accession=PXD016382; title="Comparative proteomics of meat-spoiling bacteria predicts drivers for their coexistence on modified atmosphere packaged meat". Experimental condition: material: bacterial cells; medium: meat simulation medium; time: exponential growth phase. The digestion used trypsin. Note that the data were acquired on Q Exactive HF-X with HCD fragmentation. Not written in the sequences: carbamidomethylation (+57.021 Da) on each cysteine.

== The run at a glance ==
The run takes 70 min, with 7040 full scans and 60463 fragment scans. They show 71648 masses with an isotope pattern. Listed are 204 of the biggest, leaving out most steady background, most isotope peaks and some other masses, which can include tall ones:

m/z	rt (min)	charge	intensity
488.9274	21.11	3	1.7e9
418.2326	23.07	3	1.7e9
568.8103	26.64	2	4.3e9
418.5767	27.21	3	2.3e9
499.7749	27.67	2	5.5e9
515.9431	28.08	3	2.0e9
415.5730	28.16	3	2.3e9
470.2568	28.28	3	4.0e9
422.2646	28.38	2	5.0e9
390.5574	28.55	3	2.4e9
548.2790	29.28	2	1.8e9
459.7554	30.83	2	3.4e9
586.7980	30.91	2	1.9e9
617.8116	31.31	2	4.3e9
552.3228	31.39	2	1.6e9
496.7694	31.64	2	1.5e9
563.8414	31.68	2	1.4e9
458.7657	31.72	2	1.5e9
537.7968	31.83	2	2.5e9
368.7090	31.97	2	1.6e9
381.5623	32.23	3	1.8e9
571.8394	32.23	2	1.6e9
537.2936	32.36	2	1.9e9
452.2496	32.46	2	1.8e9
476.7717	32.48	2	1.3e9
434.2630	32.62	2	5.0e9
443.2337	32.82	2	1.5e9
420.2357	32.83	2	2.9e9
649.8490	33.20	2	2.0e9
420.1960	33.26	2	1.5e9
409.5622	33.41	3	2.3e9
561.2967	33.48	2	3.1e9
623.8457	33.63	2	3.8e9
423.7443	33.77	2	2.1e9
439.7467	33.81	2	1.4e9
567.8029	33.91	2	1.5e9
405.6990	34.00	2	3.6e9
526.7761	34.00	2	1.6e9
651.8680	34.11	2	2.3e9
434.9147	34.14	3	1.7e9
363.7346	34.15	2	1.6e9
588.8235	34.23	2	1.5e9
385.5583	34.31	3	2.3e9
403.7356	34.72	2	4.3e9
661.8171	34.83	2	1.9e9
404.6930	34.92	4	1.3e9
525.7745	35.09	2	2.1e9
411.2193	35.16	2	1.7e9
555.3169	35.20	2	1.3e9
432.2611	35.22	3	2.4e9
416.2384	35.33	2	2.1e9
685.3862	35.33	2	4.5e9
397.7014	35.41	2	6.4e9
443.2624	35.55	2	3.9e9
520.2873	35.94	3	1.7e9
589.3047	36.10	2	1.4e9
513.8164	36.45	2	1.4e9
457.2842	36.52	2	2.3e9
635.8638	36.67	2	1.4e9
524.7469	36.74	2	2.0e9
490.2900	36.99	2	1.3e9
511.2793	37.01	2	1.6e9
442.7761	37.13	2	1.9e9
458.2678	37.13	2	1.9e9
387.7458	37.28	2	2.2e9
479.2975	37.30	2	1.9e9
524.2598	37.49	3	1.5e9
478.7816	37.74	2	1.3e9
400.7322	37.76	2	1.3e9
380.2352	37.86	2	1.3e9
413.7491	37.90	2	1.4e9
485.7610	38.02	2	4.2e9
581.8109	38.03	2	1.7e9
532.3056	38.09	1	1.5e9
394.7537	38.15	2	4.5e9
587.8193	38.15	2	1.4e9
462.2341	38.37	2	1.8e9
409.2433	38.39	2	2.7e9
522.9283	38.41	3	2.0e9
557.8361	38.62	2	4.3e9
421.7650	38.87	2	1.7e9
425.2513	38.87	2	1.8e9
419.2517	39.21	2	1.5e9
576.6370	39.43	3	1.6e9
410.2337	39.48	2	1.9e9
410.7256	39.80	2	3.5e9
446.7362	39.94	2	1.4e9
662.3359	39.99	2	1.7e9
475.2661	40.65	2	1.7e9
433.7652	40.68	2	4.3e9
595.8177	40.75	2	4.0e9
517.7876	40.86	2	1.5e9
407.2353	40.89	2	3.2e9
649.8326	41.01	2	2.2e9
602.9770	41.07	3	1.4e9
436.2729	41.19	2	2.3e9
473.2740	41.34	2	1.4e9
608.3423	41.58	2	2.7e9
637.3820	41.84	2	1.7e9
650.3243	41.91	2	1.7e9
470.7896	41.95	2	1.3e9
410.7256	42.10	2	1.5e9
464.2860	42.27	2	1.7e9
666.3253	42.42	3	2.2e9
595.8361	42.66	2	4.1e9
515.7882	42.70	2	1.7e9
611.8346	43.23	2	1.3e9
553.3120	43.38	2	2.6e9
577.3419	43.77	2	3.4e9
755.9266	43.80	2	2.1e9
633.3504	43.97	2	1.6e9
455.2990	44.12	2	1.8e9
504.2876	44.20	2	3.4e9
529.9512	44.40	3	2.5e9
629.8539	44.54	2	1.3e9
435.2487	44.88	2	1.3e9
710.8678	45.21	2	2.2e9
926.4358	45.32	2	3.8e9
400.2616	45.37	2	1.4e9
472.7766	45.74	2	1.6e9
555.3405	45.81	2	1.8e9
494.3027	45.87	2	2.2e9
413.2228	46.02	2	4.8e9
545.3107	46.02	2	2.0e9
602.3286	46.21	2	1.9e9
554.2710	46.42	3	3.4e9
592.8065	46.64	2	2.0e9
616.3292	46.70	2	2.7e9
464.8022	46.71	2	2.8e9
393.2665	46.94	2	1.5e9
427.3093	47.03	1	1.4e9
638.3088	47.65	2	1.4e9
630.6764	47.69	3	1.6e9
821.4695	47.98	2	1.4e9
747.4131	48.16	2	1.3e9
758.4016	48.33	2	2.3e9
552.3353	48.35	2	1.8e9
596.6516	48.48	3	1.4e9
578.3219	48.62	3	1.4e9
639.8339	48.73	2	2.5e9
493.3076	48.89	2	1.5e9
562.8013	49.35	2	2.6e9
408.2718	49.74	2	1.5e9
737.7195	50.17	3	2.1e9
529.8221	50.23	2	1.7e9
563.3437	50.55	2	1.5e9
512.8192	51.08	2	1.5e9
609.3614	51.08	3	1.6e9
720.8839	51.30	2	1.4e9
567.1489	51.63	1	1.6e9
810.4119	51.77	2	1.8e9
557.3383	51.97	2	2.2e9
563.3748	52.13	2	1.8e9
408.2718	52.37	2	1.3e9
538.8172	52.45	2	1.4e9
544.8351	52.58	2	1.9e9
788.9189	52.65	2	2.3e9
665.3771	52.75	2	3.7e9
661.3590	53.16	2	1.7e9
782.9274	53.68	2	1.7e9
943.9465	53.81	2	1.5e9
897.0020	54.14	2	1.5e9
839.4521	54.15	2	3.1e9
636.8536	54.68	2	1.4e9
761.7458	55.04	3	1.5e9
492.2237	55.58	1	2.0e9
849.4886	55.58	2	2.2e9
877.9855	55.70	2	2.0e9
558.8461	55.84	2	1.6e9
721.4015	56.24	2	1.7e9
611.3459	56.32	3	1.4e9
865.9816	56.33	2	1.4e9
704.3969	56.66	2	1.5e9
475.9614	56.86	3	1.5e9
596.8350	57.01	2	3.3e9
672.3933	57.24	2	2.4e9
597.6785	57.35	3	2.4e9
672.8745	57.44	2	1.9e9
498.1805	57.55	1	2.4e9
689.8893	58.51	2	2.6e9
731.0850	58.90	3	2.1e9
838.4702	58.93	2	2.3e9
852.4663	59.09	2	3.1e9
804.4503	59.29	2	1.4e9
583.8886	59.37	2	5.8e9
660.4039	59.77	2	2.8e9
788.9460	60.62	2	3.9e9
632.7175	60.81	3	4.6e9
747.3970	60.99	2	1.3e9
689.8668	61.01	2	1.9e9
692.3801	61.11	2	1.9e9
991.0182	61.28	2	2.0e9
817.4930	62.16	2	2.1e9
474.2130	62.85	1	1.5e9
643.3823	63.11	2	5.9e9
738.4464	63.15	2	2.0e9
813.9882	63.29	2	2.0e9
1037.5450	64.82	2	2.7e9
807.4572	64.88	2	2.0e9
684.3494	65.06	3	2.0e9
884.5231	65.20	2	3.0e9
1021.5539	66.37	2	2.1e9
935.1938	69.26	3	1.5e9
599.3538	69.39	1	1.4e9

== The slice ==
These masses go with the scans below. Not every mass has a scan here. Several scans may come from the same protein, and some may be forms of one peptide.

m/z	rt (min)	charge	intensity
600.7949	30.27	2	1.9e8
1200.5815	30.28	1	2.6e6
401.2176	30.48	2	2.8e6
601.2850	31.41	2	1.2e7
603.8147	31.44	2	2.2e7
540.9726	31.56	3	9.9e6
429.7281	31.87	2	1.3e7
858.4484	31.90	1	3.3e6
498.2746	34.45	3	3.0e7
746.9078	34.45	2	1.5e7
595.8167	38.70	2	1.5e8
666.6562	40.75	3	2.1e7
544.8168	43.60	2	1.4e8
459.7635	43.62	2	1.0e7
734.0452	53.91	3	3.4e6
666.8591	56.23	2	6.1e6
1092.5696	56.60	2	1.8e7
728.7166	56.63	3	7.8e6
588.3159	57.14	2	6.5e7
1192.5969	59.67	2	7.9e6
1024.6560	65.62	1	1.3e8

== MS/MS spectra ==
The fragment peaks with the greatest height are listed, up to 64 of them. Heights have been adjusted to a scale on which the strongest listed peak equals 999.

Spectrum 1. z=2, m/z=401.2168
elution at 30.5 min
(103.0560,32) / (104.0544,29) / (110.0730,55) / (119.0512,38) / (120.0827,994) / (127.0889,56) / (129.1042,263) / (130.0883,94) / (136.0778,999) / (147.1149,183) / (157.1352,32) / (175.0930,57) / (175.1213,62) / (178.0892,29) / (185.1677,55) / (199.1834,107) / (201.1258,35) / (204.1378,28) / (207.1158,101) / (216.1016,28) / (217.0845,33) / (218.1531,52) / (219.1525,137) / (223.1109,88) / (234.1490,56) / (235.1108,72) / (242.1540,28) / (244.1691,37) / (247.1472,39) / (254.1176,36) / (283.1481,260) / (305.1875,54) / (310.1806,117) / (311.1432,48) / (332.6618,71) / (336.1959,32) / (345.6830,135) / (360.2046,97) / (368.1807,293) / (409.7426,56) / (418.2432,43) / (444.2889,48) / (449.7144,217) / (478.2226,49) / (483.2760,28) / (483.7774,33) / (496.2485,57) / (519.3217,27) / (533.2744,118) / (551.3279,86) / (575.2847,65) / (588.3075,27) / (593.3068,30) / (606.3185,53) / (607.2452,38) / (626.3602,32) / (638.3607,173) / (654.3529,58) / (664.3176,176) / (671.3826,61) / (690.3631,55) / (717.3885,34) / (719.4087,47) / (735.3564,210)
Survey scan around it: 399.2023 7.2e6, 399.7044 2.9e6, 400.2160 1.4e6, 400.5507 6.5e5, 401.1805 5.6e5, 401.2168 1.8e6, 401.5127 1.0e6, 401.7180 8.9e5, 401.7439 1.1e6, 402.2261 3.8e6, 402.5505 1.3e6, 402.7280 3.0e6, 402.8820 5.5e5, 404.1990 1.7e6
Likeliest peptide: YSGAIYK
Certainty: uncertain
From: ribonuclease H (CNY62_00415, A0A1D2LYM6), if the peptide is right
Peaks accounted for: y1-NH3 = 130.09, Imm-Y = 136.08, y1 = 147.11, a2 = 223.11, y2 = 310.18, y5 = 551.33, y6 = 638.36

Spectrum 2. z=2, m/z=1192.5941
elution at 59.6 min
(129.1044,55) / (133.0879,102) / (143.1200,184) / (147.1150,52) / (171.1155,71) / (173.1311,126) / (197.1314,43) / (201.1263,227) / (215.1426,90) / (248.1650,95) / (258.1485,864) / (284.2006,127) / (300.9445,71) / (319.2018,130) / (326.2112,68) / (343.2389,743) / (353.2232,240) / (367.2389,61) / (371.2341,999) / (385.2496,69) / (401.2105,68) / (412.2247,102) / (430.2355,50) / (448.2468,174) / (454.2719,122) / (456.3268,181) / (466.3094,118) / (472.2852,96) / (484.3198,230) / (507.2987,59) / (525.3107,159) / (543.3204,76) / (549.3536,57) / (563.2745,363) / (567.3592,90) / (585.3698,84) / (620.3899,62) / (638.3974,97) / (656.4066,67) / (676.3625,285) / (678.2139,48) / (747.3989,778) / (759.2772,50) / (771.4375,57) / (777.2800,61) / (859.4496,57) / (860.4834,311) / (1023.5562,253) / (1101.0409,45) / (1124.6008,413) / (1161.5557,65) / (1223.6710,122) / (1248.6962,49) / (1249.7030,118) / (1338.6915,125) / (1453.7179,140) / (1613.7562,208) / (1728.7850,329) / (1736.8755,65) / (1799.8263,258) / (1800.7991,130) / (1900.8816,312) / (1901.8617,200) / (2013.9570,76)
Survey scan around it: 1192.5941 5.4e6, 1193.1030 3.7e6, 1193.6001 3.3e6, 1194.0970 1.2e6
Likeliest peptide: SLGIITADCDDVTYIALDEATK
Certainty: secure
From: Ethanolamine carboxysome structural protein, BMC family (eutL, A0A1D2L255)
Peaks accounted for: y1-H2O = 129.10, internal LG-CO = 143.12, y1 = 147.12, internal LG = 171.12, a2 = 173.13, internal IT-H2O = 197.13, b2 = 201.13, internal IT = 215.14, y2 = 248.17, b3 = 258.15, internal LGI = 284.20, y3 = 319.20, a4 = 343.24, b4-H2O = 353.22, b4 = 371.23, internal GIIT = 385.25, internal ITAD = 401.21, y4-H2O = 430.24, y4 = 448.25, a5 = 456.33, b5-H2O = 466.31, b5 = 484.32, y5 = 563.27, b6-H2O = 567.36, b6 = 585.37, b7-H2O = 638.40, b7 = 656.41, y6 = 676.36, y7 = 747.40, b8 = 771.44, y8 = 860.48, y9 = 1023.56, y10 = 1124.60, y11 = 1223.67, y12 = 1338.69, y13 = 1453.72, y14 = 1613.76, y15 = 1728.79, y16 = 1799.83, y17 = 1900.88, y18 = 2013.96

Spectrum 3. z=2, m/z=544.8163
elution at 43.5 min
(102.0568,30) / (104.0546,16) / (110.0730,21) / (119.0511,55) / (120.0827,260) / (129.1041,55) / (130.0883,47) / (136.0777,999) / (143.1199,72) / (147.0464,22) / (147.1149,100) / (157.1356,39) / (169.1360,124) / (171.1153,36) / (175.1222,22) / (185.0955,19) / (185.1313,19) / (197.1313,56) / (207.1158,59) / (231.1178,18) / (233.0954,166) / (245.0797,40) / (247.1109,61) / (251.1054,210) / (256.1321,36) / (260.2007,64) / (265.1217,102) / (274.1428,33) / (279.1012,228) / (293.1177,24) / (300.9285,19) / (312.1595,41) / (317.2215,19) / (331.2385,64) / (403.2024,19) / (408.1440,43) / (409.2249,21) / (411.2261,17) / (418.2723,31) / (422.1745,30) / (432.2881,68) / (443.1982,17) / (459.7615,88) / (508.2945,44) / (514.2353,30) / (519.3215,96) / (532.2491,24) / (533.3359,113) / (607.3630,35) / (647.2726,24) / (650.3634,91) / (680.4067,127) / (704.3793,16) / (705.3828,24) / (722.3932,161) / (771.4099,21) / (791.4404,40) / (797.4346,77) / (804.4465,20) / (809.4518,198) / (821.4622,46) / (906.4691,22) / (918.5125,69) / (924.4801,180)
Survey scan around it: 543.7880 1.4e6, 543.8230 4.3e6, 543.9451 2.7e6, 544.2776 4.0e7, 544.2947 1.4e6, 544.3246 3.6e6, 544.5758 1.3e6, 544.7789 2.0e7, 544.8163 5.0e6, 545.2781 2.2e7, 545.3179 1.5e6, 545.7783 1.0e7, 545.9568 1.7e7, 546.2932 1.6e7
Likeliest peptide: AVPVDVVYAR
Certainty: secure
From: Ethanolamine carboxysome structural protein, BMC family (eutL, A0A1D2L255)
Peaks accounted for: Imm-Y = 136.08, a2 = 143.12, b2 = 171.12, y1 = 175.12, internal PVD = 312.16, y3 = 409.22, internal VPVD = 411.23, y8++ = 459.76, y4 = 508.29, y5 = 607.36, b7 = 680.41, y6-H2O = 704.38, y6 = 722.39, y7 = 821.46, y8 = 918.51
Probably mixed in: YDEFTTALK, 2+, precursor 544.28. Ions: y1 = 147.11, y2 = 260.20, b2 = 279.10, y3 = 331.24, b3 = 408.14, y4 = 432.29, y5 = 533.34, y7 = 809.45, y8 = 924.48

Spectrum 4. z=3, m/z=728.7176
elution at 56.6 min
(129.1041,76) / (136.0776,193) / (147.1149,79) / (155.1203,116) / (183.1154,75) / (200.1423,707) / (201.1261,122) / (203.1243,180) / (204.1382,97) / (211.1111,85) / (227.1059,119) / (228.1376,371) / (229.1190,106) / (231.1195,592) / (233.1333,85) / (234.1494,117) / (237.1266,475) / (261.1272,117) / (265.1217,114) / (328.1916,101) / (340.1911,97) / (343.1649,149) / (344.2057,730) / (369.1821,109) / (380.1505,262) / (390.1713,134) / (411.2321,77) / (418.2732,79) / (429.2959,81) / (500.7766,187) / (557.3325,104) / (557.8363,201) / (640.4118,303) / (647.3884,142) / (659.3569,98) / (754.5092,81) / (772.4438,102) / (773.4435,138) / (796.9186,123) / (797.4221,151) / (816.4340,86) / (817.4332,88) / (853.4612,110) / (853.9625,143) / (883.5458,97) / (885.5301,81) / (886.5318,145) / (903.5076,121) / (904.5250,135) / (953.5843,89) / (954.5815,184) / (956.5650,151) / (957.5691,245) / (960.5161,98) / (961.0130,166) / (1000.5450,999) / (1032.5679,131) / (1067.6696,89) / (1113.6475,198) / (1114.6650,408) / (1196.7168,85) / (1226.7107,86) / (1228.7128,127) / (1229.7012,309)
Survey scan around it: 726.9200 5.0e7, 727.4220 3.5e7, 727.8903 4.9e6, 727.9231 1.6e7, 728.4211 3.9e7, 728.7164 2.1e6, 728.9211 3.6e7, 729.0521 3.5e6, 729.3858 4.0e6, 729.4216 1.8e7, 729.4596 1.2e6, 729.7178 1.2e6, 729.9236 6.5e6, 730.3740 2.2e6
Likeliest peptide: TYDVIVDFAGAPVKDSMSLR
Certainty: probable
From: Serine protease (CNY62_05420, A0A1D2LMJ5)
Peaks accounted for: Imm-Y = 136.08, a2 = 237.13, b2 = 265.12, b3 = 380.15, y15++ = 796.92, y15++ isotope = 797.42, y16++ = 853.46, y16++ isotope = 853.96, y18++ = 960.52, y18++ isotope = 961.01, y9 = 1032.57

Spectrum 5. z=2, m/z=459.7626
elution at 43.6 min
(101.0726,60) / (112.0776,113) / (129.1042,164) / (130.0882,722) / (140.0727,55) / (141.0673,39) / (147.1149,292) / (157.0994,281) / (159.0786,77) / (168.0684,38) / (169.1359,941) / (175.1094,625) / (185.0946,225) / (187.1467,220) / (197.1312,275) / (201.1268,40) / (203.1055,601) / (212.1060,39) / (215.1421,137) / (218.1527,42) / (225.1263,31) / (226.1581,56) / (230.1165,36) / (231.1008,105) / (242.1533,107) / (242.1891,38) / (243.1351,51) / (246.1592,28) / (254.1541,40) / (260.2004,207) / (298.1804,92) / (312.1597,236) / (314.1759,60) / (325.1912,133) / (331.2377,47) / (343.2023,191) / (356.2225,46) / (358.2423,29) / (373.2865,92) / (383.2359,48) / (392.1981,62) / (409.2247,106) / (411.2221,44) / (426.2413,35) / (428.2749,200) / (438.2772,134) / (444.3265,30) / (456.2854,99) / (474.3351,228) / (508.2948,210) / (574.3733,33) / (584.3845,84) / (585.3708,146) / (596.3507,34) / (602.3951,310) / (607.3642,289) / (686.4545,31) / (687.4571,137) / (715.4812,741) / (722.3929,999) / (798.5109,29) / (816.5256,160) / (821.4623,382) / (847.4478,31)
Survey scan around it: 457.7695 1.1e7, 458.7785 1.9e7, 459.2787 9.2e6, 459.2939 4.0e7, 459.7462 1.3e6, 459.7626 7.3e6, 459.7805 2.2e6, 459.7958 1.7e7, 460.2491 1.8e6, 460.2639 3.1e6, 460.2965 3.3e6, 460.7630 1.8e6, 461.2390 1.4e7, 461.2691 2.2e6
Against scan 3, this peptide measures about 170.11 Da lighter. The two peak together, so the shorter may have broken off the longer in the ion source. Shared peaks include scan 3's y3, y4, y5, y6 and y7.
Likeliest peptide: PVDVVYAR
Certainty: secure
From: Ethanolamine carboxysome structural protein, BMC family (eutL, A0A1D2L255)
Peaks accounted for: a2 = 169.14, b2 = 197.13, y2 = 246.16, b3 = 312.16, internal VDV = 314.18, y3-NH3 = 392.20, y3 = 409.22, y4 = 508.29, y5 = 607.36, y6 = 722.39, y7 = 821.46

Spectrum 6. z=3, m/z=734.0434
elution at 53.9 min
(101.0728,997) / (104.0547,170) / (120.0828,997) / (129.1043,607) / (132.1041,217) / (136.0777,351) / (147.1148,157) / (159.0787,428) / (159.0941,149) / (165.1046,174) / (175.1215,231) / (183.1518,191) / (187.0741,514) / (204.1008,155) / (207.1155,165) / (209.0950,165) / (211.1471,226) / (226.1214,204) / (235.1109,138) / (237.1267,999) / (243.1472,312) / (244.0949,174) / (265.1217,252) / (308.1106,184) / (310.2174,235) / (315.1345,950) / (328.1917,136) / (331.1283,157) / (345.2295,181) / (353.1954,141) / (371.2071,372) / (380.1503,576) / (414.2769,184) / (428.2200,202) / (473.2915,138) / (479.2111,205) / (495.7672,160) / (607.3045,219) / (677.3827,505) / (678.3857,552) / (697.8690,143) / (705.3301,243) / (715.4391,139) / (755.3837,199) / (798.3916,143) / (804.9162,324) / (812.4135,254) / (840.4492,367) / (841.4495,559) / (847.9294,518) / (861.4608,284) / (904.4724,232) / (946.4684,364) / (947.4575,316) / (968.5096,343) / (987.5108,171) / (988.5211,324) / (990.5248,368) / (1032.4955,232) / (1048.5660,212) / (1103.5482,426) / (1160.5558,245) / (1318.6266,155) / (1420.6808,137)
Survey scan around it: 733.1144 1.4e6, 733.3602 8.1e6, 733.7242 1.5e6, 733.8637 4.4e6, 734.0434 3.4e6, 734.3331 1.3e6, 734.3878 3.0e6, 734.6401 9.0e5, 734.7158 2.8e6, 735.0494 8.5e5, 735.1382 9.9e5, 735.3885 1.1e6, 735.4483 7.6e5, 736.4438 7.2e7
Relative to scan 4, this peptide measures about 15.98 Da heavier. Recurring here: scan 4's b2 and b3. Moved by the same mass, divided by the ion's charge: that scan's y9 to 1048.57, y15++ to 804.92, y16++ to 861.46, y18++ to 968.51.
Likeliest peptide: TYDVIVDFAGAPVKDSM(ox)SLR
Certainty: probable
From: Serine protease (CNY62_05420, A0A1D2LMJ5)
Peaks accounted for: Imm-M = 104.05, Imm-F = 120.08, Imm-Y = 136.08, y1 = 175.12, internal GAP = 226.12, a2 = 237.13, b2 = 265.12, internal DVI = 328.19, b3 = 380.15, y13++ = 697.87, y14++ = 755.38, y15++ = 804.92, y16++ = 861.46, y18++ = 968.51, y9 = 1048.57
Probably mixed in: FSQDFYGFQGLR, 2+, precursor 732.86. Ions: b2 = 235.11, y3 = 345.23, y4 = 473.29, y6 = 677.38, y7 = 840.45

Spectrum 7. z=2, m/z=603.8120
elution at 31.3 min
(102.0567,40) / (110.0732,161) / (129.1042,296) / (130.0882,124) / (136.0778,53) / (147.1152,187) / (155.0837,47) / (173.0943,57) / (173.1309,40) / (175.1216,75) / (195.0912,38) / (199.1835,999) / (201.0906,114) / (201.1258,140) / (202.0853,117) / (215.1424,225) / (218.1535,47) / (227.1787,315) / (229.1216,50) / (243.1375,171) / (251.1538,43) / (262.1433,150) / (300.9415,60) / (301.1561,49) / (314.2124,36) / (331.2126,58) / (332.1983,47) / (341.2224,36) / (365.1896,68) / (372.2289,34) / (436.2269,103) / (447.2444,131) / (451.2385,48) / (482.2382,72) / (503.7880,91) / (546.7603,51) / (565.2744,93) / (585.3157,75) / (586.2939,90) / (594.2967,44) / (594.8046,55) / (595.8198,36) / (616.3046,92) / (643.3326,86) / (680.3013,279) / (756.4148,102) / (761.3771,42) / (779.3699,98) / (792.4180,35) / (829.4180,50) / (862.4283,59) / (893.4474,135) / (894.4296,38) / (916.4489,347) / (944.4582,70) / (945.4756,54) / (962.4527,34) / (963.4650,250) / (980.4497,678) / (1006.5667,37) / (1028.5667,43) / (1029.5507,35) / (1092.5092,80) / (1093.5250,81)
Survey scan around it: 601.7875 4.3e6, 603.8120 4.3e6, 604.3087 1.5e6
Likeliest peptide: IISNVDEAM(ox)AK
Certainty: secure
From: Ethanolamine carboxysome structural protein, BMC family (eutL, A0A1D2L255)
Peaks accounted for: Imm-E = 102.06, y1-H2O = 129.10, y1-NH3 = 130.09, y1 = 147.12, internal EA-CO = 173.09, a2 = 199.18, internal EA = 201.09, y2-NH3 = 201.13, internal SN = 202.09, y2 = 218.15, b2 = 227.18, internal SNV = 301.16, b3 = 314.21, y3 = 365.19, y4-CH4SO = 372.23, y4 = 436.23, y5 = 565.27, parent-H2O++ = 594.80, y6-CH4SO = 616.30, y6 = 680.30, y7 = 779.37, y8-CH4SO = 829.42, y9-CH4SO = 916.45, y9 = 980.45, y10 = 1093.53

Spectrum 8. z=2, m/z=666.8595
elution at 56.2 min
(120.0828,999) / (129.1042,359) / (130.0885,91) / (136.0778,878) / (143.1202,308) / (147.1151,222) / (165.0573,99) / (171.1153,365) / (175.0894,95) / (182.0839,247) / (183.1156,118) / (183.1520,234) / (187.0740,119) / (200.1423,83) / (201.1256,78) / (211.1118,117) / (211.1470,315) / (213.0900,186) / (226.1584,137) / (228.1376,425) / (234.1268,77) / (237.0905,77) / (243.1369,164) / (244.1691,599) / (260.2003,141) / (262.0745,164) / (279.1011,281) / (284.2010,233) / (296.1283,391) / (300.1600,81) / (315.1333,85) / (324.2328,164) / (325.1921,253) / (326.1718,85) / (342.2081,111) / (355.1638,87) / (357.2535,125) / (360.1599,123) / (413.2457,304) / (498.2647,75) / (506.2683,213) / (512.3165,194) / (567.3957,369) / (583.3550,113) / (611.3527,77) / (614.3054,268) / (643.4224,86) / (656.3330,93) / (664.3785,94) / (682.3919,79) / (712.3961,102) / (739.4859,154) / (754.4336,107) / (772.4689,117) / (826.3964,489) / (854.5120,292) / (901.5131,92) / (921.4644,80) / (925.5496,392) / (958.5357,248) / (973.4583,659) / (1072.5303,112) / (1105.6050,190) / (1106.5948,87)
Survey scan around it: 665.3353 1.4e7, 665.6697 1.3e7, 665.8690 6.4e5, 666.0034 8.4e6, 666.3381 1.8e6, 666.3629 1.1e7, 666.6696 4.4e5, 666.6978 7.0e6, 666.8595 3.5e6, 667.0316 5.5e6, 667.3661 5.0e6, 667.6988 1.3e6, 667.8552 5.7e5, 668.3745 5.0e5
Likeliest peptide: AVIEVAENPLNY via the M+1 peak
Certainty: secure
From: Ethanolamine carboxysome structural protein, BMC family (eutL, A0A1D2L255)
Peaks accounted for: Imm-Y = 136.08, a2 = 143.12, b2 = 171.12, y1 = 182.08, y2-NH3 = 279.10, b3 = 284.20, y2 = 296.13, internal EVA = 300.16, internal AEN = 315.13, internal NPL = 325.19, internal VIE = 342.21, b4 = 413.25, y4 = 506.27, b5 = 512.32, b6 = 583.36, b7 = 712.40

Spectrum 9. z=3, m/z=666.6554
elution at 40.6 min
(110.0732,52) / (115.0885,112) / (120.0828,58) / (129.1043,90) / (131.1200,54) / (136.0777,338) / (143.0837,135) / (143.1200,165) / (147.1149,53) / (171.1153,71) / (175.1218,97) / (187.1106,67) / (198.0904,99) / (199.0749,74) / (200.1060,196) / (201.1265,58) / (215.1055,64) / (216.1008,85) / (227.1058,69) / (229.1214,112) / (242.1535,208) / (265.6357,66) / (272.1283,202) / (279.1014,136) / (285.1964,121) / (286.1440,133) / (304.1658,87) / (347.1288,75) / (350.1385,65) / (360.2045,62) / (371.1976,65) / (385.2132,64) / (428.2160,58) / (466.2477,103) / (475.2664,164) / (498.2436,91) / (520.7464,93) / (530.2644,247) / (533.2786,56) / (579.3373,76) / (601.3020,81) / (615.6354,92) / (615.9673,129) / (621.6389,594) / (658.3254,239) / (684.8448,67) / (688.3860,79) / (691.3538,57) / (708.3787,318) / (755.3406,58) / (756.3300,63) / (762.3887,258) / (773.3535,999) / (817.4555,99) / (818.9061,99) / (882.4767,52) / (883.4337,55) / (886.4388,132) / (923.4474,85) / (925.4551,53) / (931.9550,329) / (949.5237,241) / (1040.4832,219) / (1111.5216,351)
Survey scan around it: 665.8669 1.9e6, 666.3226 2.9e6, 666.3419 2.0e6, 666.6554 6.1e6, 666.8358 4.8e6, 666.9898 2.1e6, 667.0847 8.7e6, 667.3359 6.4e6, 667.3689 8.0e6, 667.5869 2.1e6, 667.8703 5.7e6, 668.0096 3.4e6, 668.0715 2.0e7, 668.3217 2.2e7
Likeliest peptide: unknown

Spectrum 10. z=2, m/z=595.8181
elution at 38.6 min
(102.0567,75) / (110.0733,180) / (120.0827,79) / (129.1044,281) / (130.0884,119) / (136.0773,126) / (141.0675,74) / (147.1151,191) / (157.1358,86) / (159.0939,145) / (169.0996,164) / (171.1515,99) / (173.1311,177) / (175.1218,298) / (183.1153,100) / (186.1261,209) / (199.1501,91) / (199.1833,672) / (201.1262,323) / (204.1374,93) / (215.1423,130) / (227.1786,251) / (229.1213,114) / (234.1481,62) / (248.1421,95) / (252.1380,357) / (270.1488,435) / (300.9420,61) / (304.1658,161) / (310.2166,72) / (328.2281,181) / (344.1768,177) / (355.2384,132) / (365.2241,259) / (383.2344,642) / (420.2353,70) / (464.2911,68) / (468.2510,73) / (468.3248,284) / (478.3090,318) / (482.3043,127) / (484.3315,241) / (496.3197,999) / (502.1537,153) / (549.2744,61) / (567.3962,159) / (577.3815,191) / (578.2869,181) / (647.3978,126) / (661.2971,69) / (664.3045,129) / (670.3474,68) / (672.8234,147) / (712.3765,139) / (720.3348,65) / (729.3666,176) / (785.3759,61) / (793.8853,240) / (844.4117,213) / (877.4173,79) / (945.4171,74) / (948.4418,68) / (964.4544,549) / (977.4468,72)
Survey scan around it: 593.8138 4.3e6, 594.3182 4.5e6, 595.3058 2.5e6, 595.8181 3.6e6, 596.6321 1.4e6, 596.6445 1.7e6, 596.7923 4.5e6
Compared with scan 7, the neutral mass is about 15.99 Da lighter. Shared peaks include that scan's b2 and y1. Shifted by that mass: that scan's y4 to 420.24, y5 to 549.27, y6 to 664.30, y9 to 964.45.
Likeliest peptide: IISNVDEAMAK
Certainty: secure
From: Ethanolamine carboxysome structural protein, BMC family (eutL, A0A1D2L255)
Peaks accounted for: Imm-E = 102.06, y1-H2O = 129.10, y1-NH3 = 130.09, y1 = 147.12, a2 = 199.18, y2-NH3 = 201.13, b2 = 227.18, y4 = 420.24, y5 = 549.27, y6 = 664.30, y8 = 877.42, y9 = 964.45

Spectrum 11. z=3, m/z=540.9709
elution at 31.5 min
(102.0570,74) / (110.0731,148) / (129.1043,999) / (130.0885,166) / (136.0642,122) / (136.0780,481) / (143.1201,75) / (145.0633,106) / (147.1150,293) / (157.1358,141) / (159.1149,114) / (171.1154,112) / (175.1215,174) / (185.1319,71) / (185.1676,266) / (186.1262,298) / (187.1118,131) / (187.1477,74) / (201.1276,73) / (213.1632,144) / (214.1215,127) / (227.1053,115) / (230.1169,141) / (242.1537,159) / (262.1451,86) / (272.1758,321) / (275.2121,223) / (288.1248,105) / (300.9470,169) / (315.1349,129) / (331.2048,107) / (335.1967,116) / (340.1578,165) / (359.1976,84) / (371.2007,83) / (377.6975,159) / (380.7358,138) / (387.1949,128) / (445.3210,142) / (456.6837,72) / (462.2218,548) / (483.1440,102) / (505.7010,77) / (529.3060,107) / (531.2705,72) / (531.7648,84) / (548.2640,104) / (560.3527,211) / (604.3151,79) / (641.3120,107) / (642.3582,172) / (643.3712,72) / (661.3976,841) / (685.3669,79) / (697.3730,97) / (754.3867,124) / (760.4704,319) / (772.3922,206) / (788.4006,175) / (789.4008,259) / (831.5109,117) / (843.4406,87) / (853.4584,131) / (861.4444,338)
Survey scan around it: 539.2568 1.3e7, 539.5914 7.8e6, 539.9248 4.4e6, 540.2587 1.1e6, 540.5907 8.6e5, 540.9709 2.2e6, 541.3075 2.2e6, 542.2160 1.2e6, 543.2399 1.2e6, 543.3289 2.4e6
Likeliest peptide: KVSVDSSSAVTDAVKK
Certainty: secure
From: Serine protease (CNY62_05420, A0A1D2LMJ5)
Peaks accounted for: y1-H2O = 129.10, y1-NH3 = 130.09, y1 = 147.12, y2 = 275.21, internal TDA = 288.12, y6++ = 331.20, internal SAVT = 359.20, y7++ = 380.74, b8-NH3++ = 387.19, y4 = 445.32, b5 = 529.31, y5 = 560.35, y12++ = 604.32, y6 = 661.40, b7-H2O = 685.37, y14++ = 697.37, y7 = 760.47, b8-H2O = 772.39, y8 = 831.51, b9-H2O = 843.44, b9 = 861.44

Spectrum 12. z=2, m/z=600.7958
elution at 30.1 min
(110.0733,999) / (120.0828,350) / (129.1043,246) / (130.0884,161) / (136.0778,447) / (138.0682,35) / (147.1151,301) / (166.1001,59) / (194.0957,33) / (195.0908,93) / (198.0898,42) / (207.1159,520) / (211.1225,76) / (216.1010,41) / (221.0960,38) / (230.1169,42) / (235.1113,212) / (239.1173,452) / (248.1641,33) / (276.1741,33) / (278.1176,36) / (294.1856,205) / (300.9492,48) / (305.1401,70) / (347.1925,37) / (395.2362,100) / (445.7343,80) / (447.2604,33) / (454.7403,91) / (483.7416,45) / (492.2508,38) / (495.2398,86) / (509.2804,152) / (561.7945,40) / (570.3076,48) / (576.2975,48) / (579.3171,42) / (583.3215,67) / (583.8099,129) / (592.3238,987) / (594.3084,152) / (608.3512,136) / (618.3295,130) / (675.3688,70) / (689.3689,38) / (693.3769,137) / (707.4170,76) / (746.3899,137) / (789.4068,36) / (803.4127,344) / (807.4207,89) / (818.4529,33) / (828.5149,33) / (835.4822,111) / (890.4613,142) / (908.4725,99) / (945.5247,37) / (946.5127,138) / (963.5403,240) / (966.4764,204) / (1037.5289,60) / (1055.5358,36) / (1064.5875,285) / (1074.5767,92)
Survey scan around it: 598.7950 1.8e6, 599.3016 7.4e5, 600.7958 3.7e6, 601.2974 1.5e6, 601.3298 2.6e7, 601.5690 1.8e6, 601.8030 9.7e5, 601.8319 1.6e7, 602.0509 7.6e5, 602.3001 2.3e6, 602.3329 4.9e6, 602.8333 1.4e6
Likeliest peptide: SFYGGAGNAQTK
Certainty: secure
From: Ethanolamine carboxysome structural protein, BMC family (eutL, A0A1D2L255)
Peaks accounted for: Imm-F = 120.08, y1-H2O = 129.10, y1-NH3 = 130.09, Imm-Y = 136.08, y1 = 147.12, a2 = 207.12, b2 = 235.11, y2 = 248.16, internal YGG = 278.12, y4 = 447.26, y10++ = 483.74, y6 = 618.33, y7 = 689.37, y8 = 746.39, y9 = 803.41, y10 = 966.48
Probably mixed in: HTQQVVNTFK, 2+, precursor 601.33. Ions: b2 = 239.12, y2 = 294.19, y3 = 395.24, b4 = 495.24, y4 = 509.28, b5 = 594.31, y5 = 608.35, b6 = 693.38, y6 = 707.42, b7 = 807.42, y7 = 835.48, b8 = 908.47, y8 = 963.54, b9 = 1055.54, y9 = 1064.59

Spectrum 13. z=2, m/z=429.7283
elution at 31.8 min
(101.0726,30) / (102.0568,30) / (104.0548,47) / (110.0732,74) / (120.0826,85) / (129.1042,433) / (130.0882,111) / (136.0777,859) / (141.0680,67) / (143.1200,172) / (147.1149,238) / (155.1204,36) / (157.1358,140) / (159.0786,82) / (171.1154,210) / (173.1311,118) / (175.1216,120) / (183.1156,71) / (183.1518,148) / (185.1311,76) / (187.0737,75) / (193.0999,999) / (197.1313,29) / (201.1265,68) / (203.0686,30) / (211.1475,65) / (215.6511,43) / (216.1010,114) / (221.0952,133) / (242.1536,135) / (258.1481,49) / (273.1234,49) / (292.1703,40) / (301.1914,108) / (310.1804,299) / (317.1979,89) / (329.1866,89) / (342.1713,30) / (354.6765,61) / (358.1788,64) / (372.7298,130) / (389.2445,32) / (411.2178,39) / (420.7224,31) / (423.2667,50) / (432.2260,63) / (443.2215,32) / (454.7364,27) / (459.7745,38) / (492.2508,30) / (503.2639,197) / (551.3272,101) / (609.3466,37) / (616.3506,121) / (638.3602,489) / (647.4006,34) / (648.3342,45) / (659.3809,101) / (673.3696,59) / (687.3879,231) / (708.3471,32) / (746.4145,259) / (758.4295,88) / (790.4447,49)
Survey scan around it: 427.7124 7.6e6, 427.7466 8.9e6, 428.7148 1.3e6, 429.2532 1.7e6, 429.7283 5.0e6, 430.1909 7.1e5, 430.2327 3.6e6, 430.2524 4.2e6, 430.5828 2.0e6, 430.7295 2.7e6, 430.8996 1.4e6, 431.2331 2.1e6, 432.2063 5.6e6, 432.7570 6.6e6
Likeliest peptide: GYSGAIYK
Certainty: secure
From: ribonuclease H (CNY62_00415, A0A1D2LYM6)
Peaks accounted for: y1-H2O = 129.10, y1-NH3 = 130.09, Imm-Y = 136.08, y1 = 147.11, internal AI-CO = 157.14, internal AI = 185.13, a2 = 193.10, internal SGA = 216.10, b2 = 221.10, internal GAI = 242.15, y2-H2O = 292.17, y2 = 310.18, internal SGAI = 329.19, parent-H2O++ = 420.72, y3 = 423.27, y5 = 551.33, y6 = 638.36

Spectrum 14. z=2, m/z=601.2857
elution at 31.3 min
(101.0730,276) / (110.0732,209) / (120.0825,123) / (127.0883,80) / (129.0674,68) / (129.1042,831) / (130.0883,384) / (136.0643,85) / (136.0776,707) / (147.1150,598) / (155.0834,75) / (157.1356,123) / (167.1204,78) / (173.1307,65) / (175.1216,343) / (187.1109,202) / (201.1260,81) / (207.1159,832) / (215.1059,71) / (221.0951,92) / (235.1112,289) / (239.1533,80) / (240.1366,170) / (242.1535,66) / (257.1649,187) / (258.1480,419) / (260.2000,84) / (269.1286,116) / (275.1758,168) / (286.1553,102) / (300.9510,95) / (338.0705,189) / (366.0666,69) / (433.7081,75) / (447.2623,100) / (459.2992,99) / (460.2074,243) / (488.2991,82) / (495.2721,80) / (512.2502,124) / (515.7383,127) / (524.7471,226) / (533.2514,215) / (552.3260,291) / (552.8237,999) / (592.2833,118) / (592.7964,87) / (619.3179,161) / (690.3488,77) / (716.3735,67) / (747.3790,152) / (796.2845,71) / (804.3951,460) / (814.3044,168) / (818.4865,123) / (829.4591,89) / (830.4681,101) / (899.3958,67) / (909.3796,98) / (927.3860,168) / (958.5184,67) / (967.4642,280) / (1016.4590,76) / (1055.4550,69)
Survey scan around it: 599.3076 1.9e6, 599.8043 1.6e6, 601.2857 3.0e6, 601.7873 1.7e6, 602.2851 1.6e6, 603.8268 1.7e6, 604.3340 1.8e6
Likeliest peptide: SFYGGAGN(deam)AQTK
Certainty: uncertain
Alternative assignments: SFYGGAGN(deam)ATQK (outside chance)
From: Ethanolamine carboxysome structural protein, BMC family (eutL, A0A1D2L255), if the peptide is right
Fragments explained for the first candidate: Imm-Q = 101.07, Imm-F = 120.08, y1-H2O = 129.10, y1-NH3 = 130.09, Imm-Y = 136.08, y1 = 147.12, a2 = 207.12, b2 = 235.11, y4 = 447.26, parent-H2O++ = 592.28, y6 = 619.32, y7 = 690.35, y8 = 747.38, y9 = 804.40, y10 = 967.46, b11 = 1055.46

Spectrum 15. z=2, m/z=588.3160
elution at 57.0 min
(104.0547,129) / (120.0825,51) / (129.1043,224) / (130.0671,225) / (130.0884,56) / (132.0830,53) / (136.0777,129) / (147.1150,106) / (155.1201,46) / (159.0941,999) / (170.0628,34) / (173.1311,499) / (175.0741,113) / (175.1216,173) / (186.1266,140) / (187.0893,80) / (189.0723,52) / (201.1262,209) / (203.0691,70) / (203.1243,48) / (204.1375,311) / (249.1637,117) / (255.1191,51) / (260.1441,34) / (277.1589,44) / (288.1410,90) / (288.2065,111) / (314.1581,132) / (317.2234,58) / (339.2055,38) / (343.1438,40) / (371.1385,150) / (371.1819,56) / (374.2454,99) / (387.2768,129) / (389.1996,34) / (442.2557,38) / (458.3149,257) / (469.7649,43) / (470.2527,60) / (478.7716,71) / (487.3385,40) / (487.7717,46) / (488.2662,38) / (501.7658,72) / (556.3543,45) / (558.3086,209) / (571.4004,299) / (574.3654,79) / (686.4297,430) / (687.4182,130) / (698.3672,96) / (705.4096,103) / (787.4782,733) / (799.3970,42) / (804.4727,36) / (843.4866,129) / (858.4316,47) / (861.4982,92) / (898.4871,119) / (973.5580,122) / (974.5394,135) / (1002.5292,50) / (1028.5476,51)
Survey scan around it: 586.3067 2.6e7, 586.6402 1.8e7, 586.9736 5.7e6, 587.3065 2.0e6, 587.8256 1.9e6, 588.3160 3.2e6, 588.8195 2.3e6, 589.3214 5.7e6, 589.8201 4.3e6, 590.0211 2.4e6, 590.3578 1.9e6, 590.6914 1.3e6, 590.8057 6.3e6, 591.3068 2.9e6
Likeliest peptide: DSWTDLAVLR
Certainty: secure
From: Serine protease (CNY62_05420, A0A1D2LMJ5)
Peaks accounted for: Imm-W = 159.09, a2 = 175.07, y1 = 175.12, b2 = 203.07, y2 = 288.21, b3-H2O = 371.14, y3 = 387.28, y4 = 458.31, y8-NH3++ = 478.77, y5 = 571.40, y6 = 686.43, y7 = 787.48, y8 = 973.56

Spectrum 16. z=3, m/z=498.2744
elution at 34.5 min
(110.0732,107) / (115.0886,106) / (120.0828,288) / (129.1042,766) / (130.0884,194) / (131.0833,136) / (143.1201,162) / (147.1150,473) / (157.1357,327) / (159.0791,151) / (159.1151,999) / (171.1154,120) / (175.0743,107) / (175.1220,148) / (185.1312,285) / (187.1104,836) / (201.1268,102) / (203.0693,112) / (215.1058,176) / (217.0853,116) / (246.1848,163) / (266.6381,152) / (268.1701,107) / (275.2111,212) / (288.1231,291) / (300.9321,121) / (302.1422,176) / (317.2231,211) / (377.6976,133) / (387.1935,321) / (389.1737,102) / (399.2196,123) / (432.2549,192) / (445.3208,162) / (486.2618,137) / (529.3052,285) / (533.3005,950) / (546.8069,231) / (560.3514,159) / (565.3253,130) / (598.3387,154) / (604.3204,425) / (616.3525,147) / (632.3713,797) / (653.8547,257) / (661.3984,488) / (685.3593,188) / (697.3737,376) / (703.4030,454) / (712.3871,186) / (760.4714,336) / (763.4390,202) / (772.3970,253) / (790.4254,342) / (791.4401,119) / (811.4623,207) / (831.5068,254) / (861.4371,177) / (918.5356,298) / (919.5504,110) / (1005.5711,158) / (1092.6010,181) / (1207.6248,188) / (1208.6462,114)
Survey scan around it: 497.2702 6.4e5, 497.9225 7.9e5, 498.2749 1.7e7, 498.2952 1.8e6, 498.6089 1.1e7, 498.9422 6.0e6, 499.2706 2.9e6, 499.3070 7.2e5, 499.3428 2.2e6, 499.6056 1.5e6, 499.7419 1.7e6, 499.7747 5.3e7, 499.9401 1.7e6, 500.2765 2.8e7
Compared with scan 11, the neutral mass is about 128.09 Da lighter. Recurring here: scan 11's y2, y4, y5, y6, y7, y8, y12++ and y14++.
Likeliest peptide: VSVDSSSAVTDAVKK
Certainty: secure
From: Serine protease (CNY62_05420, A0A1D2LMJ5)
Peaks accounted for: y1-H2O = 129.10, y1-NH3 = 130.09, y1 = 147.12, a2 = 159.12, b2 = 187.11, b3-H2O = 268.17, y2 = 275.21, internal TDA = 288.12, internal AVTD = 387.19, internal SVDS = 389.17, y4 = 445.32, y11++ = 546.81, y5 = 560.35, y12++ = 604.32, y13++ = 653.85, y6 = 661.40, y14++ = 697.37, y7 = 760.47, y8 = 831.51, y9 = 918.54, y10 = 1005.57, y11 = 1092.60, y12 = 1207.62

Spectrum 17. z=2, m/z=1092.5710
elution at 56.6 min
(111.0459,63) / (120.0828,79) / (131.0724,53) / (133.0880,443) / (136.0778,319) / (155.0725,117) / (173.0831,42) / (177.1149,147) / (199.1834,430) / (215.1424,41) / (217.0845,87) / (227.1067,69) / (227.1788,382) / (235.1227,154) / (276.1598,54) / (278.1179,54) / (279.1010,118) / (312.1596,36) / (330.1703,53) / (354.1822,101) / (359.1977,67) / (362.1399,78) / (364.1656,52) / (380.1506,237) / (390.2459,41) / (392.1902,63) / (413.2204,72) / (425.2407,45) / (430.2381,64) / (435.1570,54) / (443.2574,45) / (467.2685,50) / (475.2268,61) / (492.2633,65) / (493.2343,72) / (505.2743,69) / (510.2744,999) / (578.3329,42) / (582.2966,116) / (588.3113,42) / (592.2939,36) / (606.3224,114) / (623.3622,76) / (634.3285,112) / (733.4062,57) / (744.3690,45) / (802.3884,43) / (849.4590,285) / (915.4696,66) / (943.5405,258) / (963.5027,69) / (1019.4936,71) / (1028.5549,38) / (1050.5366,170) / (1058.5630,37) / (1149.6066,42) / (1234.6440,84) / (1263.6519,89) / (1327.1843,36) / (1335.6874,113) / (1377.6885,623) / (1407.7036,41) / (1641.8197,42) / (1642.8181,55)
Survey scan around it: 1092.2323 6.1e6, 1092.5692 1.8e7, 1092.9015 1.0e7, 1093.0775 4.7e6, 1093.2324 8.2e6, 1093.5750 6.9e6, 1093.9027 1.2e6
Likeliest peptide: TYDVIVDFAGAPVKDSMSLR
Certainty: uncertain
From: Serine protease (CNY62_05420, A0A1D2LMJ5), if the peptide is right
Peaks accounted for: Imm-F = 120.08, Imm-Y = 136.08, b3-H2O = 362.14, b3 = 380.15, b5 = 592.29

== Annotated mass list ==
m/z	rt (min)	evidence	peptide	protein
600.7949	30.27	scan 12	SFYGGAGNAQTK	eutL
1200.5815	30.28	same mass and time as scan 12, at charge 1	SFYGGAGNAQTK	eutL
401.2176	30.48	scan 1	YSGAIYK (only a guess)	ribonuclease H (A0A1D2LYM6), if the peptide is right
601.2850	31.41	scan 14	SFYGGAGN(deam)AQTK (only a guess)	eutL, if the peptide is right
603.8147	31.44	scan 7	IISNVDEAM(ox)AK	eutL
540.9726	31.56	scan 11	KVSVDSSSAVTDAVKK	Serine protease (A0A1D2LMJ5)
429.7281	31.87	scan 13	GYSGAIYK	ribonuclease H (A0A1D2LYM6)
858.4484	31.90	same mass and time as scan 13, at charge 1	GYSGAIYK	ribonuclease H (A0A1D2LYM6)
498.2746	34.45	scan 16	VSVDSSSAVTDAVKK	Serine protease (A0A1D2LMJ5)
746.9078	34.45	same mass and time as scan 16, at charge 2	VSVDSSSAVTDAVKK	Serine protease (A0A1D2LMJ5)
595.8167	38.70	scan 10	IISNVDEAMAK	eutL
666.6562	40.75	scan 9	no label	-
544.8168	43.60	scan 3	AVPVDVVYAR	eutL
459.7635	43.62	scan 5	PVDVVYAR	eutL
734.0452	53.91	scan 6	TYDVIVDFAGAPVKDSM(ox)SLR	Serine protease (A0A1D2LMJ5)
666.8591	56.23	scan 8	AVIEVAENPLNY via the M+1 peak	eutL
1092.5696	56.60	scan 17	TYDVIVDFAGAPVKDSMSLR (uncertain)	Serine protease (A0A1D2LMJ5), if the peptide is right
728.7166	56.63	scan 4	TYDVIVDFAGAPVKDSMSLR	Serine protease (A0A1D2LMJ5)
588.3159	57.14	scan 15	DSWTDLAVLR	Serine protease (A0A1D2LMJ5)
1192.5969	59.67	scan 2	SLGIITADCDDVTYIALDEATK	eutL
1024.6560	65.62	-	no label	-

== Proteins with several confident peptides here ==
- Scans 2, 3, 5, 7, 8, 10 and 12: 6 peptides of Ethanolamine carboxysome structural protein, BMC family (eutL, A0A1D2L255). These scans cover residues 15-25, 35-78 and 206-217 of its 217 residues. Scan 14 may belong here too.
- Scans 4, 6, 11, 15 and 16: 4 peptides of Serine protease (CNY62_05420, A0A1D2LMJ5). These scans cover residues 92-107, 195-204 and 384-403 of its 442 residues. Scan 17 may belong here too.